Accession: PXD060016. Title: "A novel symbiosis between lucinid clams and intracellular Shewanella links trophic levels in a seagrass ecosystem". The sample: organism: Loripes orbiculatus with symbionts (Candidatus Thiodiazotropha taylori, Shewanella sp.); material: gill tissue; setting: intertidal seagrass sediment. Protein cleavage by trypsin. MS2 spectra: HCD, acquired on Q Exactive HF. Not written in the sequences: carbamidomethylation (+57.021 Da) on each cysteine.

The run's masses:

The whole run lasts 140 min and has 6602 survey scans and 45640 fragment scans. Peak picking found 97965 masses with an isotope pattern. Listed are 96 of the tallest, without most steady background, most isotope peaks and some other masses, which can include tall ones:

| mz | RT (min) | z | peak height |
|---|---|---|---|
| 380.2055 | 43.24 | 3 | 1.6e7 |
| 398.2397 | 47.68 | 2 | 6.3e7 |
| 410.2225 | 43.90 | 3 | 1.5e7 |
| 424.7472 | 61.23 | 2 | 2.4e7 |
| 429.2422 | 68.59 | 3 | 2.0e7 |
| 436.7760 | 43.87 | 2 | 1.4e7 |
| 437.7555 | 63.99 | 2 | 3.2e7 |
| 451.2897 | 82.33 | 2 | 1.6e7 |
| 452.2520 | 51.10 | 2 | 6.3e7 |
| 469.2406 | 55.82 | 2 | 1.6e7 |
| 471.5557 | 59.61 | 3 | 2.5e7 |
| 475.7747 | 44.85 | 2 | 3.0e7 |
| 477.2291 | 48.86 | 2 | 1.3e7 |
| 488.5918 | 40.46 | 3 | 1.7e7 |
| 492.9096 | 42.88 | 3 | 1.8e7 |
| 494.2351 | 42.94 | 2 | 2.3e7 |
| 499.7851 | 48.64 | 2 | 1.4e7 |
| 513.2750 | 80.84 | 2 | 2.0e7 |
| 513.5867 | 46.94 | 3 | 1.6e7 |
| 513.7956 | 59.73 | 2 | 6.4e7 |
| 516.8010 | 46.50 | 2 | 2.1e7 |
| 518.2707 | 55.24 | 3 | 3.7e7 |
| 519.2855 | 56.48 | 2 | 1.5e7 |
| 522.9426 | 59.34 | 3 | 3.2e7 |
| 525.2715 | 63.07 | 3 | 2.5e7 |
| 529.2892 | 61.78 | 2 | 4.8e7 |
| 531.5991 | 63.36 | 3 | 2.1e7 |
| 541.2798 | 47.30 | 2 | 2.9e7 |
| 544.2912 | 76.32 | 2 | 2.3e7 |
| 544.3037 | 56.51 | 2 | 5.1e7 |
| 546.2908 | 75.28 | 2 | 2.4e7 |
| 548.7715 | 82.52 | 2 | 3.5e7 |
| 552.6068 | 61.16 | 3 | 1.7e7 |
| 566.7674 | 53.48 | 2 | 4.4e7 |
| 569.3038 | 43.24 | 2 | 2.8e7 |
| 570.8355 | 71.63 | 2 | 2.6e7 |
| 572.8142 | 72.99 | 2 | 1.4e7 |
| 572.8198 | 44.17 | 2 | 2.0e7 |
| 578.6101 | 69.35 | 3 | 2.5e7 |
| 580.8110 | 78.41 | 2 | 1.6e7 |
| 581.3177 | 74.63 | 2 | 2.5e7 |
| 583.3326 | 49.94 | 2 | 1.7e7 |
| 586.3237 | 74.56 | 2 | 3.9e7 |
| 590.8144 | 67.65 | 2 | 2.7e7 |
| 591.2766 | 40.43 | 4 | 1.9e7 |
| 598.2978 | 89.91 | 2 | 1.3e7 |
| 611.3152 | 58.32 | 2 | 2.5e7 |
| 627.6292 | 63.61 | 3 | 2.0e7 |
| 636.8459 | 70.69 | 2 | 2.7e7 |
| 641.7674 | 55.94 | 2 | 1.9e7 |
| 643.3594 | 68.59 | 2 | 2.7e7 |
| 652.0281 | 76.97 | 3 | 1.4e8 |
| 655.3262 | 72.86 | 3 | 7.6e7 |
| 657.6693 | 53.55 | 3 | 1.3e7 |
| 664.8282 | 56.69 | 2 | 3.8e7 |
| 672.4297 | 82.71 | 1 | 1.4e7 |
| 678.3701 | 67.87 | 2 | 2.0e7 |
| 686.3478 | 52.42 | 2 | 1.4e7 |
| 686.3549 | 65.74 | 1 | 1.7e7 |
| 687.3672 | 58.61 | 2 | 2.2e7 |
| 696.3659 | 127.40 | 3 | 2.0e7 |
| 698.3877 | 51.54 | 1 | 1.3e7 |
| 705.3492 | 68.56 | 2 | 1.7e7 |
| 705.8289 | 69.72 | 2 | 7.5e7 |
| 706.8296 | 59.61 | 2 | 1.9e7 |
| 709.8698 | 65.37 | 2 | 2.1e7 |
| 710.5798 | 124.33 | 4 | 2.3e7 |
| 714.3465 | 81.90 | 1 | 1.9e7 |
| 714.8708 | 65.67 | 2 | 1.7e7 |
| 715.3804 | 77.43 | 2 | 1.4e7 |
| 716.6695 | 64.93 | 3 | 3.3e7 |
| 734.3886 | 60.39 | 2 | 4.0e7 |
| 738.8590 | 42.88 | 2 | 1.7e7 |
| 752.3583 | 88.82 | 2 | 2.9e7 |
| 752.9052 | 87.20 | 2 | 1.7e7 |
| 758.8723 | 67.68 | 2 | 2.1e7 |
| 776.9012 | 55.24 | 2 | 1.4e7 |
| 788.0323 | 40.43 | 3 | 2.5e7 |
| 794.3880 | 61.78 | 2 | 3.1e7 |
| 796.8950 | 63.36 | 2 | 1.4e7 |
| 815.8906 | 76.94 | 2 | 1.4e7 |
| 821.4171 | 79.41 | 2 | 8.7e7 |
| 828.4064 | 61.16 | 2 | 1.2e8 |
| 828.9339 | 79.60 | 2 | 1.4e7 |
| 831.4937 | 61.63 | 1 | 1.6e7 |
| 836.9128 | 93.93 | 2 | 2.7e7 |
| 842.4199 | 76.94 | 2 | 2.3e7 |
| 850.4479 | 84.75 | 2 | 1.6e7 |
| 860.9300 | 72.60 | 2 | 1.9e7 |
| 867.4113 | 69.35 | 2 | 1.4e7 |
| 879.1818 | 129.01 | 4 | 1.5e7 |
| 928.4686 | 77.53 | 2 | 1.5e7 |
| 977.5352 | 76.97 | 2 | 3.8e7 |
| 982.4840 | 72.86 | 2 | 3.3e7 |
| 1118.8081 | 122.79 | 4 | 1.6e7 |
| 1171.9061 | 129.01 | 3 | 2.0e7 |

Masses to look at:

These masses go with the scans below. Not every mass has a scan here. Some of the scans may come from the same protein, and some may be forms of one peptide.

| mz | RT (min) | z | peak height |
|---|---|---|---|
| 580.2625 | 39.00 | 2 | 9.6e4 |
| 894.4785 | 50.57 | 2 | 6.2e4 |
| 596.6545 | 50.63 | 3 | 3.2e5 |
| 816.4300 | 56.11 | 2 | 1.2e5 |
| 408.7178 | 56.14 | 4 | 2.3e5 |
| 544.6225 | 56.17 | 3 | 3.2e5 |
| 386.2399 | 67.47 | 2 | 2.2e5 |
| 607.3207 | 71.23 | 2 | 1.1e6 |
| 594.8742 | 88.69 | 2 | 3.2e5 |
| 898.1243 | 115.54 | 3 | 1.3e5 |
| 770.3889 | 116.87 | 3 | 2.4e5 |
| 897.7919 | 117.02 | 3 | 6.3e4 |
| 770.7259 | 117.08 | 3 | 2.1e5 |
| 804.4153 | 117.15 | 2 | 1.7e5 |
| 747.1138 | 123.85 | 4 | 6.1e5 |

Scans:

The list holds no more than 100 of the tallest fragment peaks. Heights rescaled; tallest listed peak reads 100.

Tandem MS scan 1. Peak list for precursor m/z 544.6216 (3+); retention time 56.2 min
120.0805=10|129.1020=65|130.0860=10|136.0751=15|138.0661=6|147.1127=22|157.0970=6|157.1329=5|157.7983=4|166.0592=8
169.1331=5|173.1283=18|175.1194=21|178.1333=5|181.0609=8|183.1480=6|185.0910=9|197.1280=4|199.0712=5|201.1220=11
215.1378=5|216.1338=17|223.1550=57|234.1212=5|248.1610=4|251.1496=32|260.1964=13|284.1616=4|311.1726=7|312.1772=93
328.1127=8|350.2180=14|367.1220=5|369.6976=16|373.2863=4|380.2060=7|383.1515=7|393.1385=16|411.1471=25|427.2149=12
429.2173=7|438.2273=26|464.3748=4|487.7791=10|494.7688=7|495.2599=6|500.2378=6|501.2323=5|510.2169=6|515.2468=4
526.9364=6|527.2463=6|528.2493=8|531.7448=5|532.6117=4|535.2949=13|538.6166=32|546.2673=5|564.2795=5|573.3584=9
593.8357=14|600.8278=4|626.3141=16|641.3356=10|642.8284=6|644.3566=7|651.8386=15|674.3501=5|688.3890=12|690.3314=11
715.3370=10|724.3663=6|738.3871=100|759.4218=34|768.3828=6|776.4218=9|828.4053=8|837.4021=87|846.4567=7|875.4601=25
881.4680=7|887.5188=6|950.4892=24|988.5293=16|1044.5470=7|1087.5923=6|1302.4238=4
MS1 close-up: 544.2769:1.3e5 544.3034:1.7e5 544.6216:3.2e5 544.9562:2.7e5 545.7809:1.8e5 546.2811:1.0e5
Likeliest peptide: QDTTVVIHPLTDHR, 99%
Assigned peaks:
ion	m/z
y6	738.39
y2	312.18
parent-H2O³⁺	538.62
y7²⁺	438.23
y1	175.12
y6²⁺	369.70
y8	988.53
b6-H2O	626.31
b12-H2O²⁺	651.84
internal VIH	350.22
y10²⁺	593.84
y9-H2O²⁺	535.29
internal PLTD	427.21
y5	641.34
y4	528.25
b3-NH3	328.11
y11²⁺	644.36
y8²⁺	494.77
y7-H2O²⁺	429.22
b5-H2O	527.25
y9	1087.59
internal PLTDH	564.28

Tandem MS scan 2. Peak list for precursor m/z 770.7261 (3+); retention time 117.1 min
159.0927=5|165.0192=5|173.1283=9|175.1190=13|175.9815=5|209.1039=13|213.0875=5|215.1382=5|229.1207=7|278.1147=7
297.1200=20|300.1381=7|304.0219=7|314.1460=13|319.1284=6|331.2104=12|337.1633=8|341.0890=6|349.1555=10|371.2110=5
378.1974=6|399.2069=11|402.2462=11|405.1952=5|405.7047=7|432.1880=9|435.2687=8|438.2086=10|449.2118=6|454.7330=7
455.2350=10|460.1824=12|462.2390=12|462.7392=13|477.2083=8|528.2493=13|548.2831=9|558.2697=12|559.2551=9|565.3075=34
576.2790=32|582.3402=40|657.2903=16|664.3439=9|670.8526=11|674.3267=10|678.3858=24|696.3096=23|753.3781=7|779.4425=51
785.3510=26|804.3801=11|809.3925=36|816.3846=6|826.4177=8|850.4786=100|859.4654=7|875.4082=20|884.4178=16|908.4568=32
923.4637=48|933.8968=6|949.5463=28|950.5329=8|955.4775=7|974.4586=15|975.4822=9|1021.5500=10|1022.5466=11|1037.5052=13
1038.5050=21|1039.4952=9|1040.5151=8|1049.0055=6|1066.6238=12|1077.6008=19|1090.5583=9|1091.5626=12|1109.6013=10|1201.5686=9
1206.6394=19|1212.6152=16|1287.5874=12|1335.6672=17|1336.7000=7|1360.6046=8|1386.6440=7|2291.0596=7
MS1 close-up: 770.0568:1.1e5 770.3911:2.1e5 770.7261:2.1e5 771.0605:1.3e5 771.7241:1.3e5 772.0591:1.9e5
Likeliest peptide: AHPDFQIVISYNPGYQSLMK as its M+2 isotope, 90%
Assigned peaks:
ion	m/z
y8	923.46
b7	809.39
b8	908.46
b6	696.31
y9 M+1	1038.51
b2	209.10
y8²⁺ M+1	462.74
y9	1037.51
y11	1287.59
b10-NH3	1091.56
y8²⁺	462.24
b9 M+1	1022.55
b8²⁺ M+1	455.24
b9	1021.55
b10-H2O	1090.56
y7	826.42
b8²⁺	454.73
b7²⁺	405.20

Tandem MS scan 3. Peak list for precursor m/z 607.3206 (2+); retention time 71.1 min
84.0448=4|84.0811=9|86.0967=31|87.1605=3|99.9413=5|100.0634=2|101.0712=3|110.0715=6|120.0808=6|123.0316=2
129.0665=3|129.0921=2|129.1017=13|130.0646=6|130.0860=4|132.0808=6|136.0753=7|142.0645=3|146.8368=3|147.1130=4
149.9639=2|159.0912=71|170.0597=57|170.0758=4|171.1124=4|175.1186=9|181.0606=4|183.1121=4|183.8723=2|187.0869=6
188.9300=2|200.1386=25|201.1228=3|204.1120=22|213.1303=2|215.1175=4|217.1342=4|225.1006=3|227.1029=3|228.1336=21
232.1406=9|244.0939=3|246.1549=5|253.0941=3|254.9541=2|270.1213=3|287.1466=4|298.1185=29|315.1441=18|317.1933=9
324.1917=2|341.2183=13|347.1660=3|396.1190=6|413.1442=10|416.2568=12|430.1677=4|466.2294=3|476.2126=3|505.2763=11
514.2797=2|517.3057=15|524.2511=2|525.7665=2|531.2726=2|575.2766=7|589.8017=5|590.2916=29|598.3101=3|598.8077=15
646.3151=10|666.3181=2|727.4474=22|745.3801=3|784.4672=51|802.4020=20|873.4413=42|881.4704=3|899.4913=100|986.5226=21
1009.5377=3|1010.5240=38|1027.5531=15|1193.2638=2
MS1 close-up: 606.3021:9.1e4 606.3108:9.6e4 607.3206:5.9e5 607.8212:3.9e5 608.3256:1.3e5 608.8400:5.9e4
Likeliest peptide: WQDGPLTVAAR, 99%
Assigned peaks:
ion	m/z
y9	899.49
immonium W	159.09
y8	784.47
y10-NH3	1010.52
immonium L/I	86.10
b2-NH3	298.12
y7	727.45
b2	315.14
parent-NH3²⁺	598.81
y10	1027.55
y5	517.31
y4	416.26
y10-H2O²⁺	505.28
b3-NH3	413.14
y3	317.19
y1	175.12
y2	246.15
internal TV-H2O	183.11
immonium Q-NH3	84.04
a2	287.15
internal VA	171.11
b3	430.17
parent-H2O²⁺	598.31
y10-H2O	1009.54
immonium Q	101.07
internal QD	244.09
y9-H2O	881.47
internal TV	201.12
y10²⁺	514.28

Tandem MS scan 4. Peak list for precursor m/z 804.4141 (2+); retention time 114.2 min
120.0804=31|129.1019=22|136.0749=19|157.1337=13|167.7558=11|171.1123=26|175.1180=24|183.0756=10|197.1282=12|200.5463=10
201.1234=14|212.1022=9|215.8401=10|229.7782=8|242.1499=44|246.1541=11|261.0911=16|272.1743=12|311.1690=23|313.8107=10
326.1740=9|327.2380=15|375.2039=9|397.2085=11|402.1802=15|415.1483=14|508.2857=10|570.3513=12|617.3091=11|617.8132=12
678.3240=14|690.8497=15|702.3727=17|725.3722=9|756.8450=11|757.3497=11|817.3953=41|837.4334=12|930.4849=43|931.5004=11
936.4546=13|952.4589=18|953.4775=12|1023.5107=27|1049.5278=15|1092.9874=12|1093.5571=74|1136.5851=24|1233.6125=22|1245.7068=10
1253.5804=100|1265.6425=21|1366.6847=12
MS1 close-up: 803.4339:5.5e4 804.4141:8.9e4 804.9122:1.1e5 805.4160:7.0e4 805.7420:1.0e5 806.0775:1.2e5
Likeliest peptide: IGAICYLDEVVEAR, 90%
Assigned peaks:
ion	m/z
y10	1253.58
y9	1093.56
b3	242.15
y8	930.48
y7	817.40
b2	171.11
y1	175.12
b11	1233.61
immonium Y	136.07
y6	702.37
internal GAIC	402.18
b6	678.32
y11	1366.68
y2	246.15
y3	375.20

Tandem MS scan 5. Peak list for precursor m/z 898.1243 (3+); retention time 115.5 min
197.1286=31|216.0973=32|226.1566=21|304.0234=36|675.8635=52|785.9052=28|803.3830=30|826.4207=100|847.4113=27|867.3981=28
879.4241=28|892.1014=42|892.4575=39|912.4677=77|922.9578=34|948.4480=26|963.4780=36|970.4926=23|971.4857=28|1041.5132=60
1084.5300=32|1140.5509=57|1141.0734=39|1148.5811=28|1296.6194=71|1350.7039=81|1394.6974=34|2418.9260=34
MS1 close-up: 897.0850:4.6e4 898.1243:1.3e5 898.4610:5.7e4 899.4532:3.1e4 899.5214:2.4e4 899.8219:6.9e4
Likeliest peptide: NTPVN[+0.9840]DGGIGPVGYPLVADLNHAICK, 55%; or NTPVNDGGIGPVGYPLVADLNHAICK as its M+1 isotope, 30%
The 1 Da shift has two readings: isotope or deamidation.
Assigned peaks (first sequence):
ion	m/z
y15-H2O²⁺	826.42
y12	1350.70
y17²⁺	912.47
y9	1041.51
y12²⁺	675.86
parent-H2O³⁺	892.10
y22²⁺	1141.07
parent-NH3³⁺	892.46
b2	216.10
internal PV	197.13
y14²⁺	785.91
y8	970.49

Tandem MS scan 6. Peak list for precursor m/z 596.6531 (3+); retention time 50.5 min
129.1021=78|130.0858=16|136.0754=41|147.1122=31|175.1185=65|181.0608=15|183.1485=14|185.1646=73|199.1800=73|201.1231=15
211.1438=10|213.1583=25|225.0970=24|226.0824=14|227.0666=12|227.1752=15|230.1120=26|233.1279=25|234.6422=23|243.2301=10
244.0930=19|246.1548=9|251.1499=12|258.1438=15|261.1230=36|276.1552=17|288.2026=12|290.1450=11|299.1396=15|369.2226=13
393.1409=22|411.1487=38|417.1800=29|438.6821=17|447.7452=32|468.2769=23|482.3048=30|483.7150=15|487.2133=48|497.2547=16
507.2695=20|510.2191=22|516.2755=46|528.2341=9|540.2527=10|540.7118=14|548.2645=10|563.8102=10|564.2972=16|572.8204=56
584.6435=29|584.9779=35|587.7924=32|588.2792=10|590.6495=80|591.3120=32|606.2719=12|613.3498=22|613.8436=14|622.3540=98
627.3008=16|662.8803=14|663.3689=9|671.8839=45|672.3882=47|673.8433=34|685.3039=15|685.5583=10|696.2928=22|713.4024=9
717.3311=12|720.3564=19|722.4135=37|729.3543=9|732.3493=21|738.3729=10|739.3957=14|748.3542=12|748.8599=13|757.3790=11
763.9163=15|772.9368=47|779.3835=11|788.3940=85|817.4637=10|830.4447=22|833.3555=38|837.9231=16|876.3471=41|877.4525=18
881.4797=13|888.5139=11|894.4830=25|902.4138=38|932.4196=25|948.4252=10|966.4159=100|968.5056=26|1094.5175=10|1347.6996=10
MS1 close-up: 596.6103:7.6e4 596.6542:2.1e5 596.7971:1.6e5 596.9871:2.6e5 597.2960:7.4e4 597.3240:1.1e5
Relative to scan 1, this peptide measures about 156.09 Da heavier. Recurring here: scan 1's y1. Shifted by that mass, divided by the ion's charge: that scan's y2 to 468.28 (y3 here), y7²⁺ to 516.28 (y8²⁺ here), y8²⁺ to 572.82 (y9²⁺ here), y10²⁺ to 671.88 (y11²⁺ here), y11²⁺ to 722.41 (y12²⁺ here).
Likeliest peptide: QDTTVVIHPLTDHRR, 99%
Assigned peaks:
ion	m/z
y10²⁺	622.35
parent-H2O³⁺	590.65
y1	175.12
y9²⁺	572.82
y11²⁺ M+1	672.39
y13²⁺	772.94
y8²⁺	516.28
y11²⁺	671.88
y12²⁺	722.41
b8²⁺	447.75
b8	894.48
y3	468.28
y3²⁺	234.64
y10-H2O²⁺	613.35
y14²⁺	830.44
y8-H2O²⁺	507.27
b2	244.09
b13-H2O²⁺	720.36
b8-NH3	877.45
y9-NH3²⁺	564.30
b6-NH3	627.30
y13-H2O²⁺	763.92
b7-H2O	739.40
b2-H2O	226.08
y10-NH3²⁺	613.84
y11-H2O²⁺	662.88
b2-NH3	227.07
y9-H2O²⁺	563.81
y11-NH3²⁺	663.37
y12-H2O²⁺	713.40
b5-NH3	528.23

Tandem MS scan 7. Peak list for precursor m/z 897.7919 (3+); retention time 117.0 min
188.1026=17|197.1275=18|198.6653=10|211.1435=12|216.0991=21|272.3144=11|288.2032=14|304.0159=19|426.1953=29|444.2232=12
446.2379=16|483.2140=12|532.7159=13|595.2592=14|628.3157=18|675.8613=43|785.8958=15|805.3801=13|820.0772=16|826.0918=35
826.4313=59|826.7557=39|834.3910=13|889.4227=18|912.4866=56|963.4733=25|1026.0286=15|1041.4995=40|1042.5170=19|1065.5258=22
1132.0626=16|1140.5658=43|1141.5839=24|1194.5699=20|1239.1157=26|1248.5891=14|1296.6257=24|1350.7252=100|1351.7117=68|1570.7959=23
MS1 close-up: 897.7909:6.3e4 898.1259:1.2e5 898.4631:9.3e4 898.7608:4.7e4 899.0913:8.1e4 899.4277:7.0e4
Likeliest peptide: NTPVNDGGIGPVGYPLVADLNHAICK, 90%
Assigned peaks:
ion	m/z
y12	1350.73
y15-H2O²⁺	826.43
y17²⁺	912.49
y10	1140.57
y12²⁺	675.86
y9	1041.50
y24³⁺	826.09
internal PVND	426.20
y14	1570.80
b2	216.10
internal PV	197.13
y5	628.32
a2	188.10
y22-NH3²⁺	1132.06
y14²⁺	785.90
y20²⁺	1026.03
internal PL	211.14
internal PVNDG	483.21

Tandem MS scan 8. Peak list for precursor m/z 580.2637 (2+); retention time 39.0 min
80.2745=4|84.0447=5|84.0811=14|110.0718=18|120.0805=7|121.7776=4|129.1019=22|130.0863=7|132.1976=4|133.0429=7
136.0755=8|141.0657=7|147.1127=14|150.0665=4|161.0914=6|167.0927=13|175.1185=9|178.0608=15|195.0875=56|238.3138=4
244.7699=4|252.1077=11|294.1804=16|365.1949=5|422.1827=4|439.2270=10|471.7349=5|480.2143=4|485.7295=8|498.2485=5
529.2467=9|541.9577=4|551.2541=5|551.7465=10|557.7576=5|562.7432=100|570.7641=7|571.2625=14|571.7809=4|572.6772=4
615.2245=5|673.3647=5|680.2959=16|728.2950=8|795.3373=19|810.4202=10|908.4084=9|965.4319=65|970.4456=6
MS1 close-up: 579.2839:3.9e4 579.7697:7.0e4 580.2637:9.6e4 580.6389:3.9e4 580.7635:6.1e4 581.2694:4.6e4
Likeliest peptide: GHGLDEGMSTR, 99%
Assigned peaks:
ion	m/z
y9	965.43
b2	195.09
y7	795.34
immonium H	110.07
y6	680.30
parent-H2O²⁺	571.26
a2	167.09
b3	252.11
y10²⁺	551.75
y1	175.12
y8	908.41
y5	551.25
immonium E-H2O	84.04
b4	365.19
b5	480.21

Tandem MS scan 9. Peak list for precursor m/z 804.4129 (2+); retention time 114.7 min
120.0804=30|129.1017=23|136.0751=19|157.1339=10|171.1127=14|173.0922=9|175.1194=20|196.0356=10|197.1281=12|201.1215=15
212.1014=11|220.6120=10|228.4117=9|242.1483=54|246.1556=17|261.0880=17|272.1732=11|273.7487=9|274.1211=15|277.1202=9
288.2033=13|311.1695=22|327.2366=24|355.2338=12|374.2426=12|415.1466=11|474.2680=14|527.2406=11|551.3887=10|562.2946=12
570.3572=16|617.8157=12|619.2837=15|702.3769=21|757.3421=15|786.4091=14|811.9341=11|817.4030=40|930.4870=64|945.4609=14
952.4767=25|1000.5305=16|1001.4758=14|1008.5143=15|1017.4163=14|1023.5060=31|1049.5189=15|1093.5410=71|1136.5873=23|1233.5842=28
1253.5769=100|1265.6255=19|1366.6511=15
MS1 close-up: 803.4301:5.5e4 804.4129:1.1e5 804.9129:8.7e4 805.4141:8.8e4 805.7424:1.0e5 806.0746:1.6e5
The same precursor as scan 4. Shared peaks include that scan's b3, y1, y2, y6, y7, y8, y9 and y10.
Likeliest peptide: IGAICYLDEVVEAR, 99%
Assigned peaks:
ion	m/z
y10	1253.58
y9	1093.54
y8	930.49
b3	242.15
y7	817.40
a4	327.24
y6	702.38
y1	175.12
immonium Y	136.08
y2	246.16
internal IC	274.12
y11	1366.65
b2	171.11
y4	474.27
b4	355.23

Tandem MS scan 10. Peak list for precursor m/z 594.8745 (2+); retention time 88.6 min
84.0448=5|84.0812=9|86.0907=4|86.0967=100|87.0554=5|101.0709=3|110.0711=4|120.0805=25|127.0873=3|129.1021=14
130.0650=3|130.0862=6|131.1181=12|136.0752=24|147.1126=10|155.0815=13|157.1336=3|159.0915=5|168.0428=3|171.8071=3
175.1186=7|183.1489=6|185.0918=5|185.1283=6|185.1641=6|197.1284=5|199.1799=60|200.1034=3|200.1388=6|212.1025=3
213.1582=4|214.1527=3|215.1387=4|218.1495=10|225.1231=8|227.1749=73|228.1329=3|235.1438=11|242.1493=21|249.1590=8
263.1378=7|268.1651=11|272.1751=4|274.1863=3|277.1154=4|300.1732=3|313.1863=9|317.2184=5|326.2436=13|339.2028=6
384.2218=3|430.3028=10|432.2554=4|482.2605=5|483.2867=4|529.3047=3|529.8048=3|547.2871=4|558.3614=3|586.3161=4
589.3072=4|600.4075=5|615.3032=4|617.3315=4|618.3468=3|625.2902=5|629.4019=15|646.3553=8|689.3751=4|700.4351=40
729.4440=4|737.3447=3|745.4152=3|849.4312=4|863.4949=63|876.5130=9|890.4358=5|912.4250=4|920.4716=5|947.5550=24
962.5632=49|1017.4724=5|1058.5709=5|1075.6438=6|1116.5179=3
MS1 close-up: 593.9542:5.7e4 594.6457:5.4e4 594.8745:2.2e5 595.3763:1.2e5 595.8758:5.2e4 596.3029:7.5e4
Likeliest peptide: LLVYAAQLVAK, 99%
Assigned peaks:
ion	m/z
immonium L/I	86.10
b2	227.17
y8	863.49
a2	199.18
y9	962.56
y7	700.44
immonium Y	136.08
y6	629.40
y1-H2O	129.10
b3	326.24
internal VY-CO	235.14
y2	218.15
y1	147.11
y4	430.30
immonium K-NH3	84.08
internal VY	263.14
internal LV-CO	185.16
y1-NH3	130.09
y10	1075.64
y2-H2O	200.14
immonium Q-NH3	84.04
y3	317.22
internal LV	213.16
y8²⁺	432.26
internal AQ	200.10
internal AAQL	384.22
y5	558.36
immonium Q	101.07
Likely co-fragmented peptide: LQAFEGIVIAK (2+), giving b2 242.15, b3 313.19, y6 600.41, y8 876.51, y9 947.56

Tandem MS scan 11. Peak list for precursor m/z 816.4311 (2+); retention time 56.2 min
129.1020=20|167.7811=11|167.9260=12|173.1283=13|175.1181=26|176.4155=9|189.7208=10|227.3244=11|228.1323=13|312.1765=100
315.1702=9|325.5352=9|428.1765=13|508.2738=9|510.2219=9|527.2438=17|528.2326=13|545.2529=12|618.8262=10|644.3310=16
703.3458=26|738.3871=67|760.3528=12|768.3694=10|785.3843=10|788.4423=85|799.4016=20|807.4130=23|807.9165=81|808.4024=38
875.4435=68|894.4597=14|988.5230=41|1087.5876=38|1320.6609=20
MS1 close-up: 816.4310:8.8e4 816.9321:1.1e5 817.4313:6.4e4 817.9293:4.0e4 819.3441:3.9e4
Same neutral mass as scan 1, in a different charge state and at about the same time. Shared peaks include scan 1's y1, y2, y6, y8 and y9.
Likeliest peptide: QDTTVVIHPLTDHR, 90%
Assigned peaks:
ion	m/z
y2	312.18
parent-NH3²⁺	807.92
y7	875.44
y6	738.39
y8	988.52
y9	1087.59
y1	175.12
parent-H2O²⁺	807.41
b12	1320.66
b5-H2O	527.24
b6	644.33
b8	894.46
b4-H2O	428.18
b5-NH3	528.23
b5	545.25

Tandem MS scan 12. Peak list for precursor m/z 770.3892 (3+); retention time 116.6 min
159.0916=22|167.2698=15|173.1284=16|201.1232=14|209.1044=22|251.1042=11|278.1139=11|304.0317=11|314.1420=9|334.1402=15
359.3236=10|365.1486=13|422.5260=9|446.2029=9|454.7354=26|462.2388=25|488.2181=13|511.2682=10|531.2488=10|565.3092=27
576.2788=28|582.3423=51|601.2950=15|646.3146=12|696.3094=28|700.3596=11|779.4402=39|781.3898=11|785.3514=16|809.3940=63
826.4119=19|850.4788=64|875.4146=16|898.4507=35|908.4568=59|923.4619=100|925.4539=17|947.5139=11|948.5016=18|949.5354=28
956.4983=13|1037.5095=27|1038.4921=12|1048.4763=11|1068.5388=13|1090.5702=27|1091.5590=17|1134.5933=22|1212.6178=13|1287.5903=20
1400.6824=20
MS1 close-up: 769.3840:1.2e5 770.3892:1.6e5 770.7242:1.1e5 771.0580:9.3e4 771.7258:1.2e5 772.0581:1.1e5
Likeliest peptide: AHPDFQIVISYNPGYQSLMK as its M+1 isotope, 90%
Assigned peaks:
ion	m/z
y8	923.46
b7	809.39
b8	908.46
b6	696.31
b10-H2O	1090.57
y9	1037.51
b8²⁺	454.74
y8²⁺	462.24
b2	209.10
y11	1287.59
y12	1400.68
y7	826.41
b10-NH3	1091.56
internal IS-CO	173.13
internal PDFQI	601.30
internal IS	201.12
internal PGYQSL	646.31
internal YN	278.11
internal SY	251.10
b9²⁺	511.27
internal PGYQ	446.20

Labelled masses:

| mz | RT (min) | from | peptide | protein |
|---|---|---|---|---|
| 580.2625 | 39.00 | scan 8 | GHGLDEGMSTR | CbbQ/NirQ/NorQ/GpvN family protein (A0A944M5N6) |
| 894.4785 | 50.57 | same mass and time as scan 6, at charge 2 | QDTTVVIHPLTDHRR | CbbQ/NirQ/NorQ/GpvN family protein (A0A944M5N6) |
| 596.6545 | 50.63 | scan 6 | QDTTVVIHPLTDHRR | CbbQ/NirQ/NorQ/GpvN family protein (A0A944M5N6) |
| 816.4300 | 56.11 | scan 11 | QDTTVVIHPLTDHR | CbbQ/NirQ/NorQ/GpvN family protein (A0A944M5N6) |
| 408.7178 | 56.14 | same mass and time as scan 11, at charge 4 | QDTTVVIHPLTDHR | CbbQ/NirQ/NorQ/GpvN family protein (A0A944M5N6) |
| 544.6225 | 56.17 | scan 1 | QDTTVVIHPLTDHR | CbbQ/NirQ/NorQ/GpvN family protein (A0A944M5N6) |
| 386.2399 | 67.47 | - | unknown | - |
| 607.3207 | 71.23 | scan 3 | WQDGPLTVAAR | CbbQ/NirQ/NorQ/GpvN family protein (A0A944M5N6) |
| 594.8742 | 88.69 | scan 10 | LLVYAAQLVAK | CbbQ/NirQ/NorQ/GpvN family protein (A0A944M5N6) |
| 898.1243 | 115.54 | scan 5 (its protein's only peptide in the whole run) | NTPVN[+0.9840]DGGIGPVGYPLVADLNHAICK (uncertain) | Thioredoxin peroxidase (A0A9E4PYX8) (rests on one peptide) |
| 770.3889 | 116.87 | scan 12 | AHPDFQIVISYNPGYQSLMK as its M+1 isotope | CbbQ/NirQ/NorQ/GpvN family protein (A0A944M5N6) |
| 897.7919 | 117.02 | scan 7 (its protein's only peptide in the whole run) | NTPVNDGGIGPVGYPLVADLNHAICK | Thioredoxin peroxidase (A0A9E4PYX8) (rests on one peptide) |
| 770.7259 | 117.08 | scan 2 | AHPDFQIVISYNPGYQSLMK as its M+2 isotope | CbbQ/NirQ/NorQ/GpvN family protein (A0A944M5N6) |
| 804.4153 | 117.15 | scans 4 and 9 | IGAICYLDEVVEAR | CbbQ/NirQ/NorQ/GpvN family protein (A0A944M5N6) |
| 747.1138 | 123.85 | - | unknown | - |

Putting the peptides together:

- Scans 1, 2, 3, 4, 6, 8, 9, 10, 11 and 12: 7 peptides of CbbQ/NirQ/NorQ/GpvN family protein (KME65_03140, A0A944M5N6, Candidatus Thiodiazotropha). These scans cover residues 89-128, 141-160 and 213-234 of its 268 residues.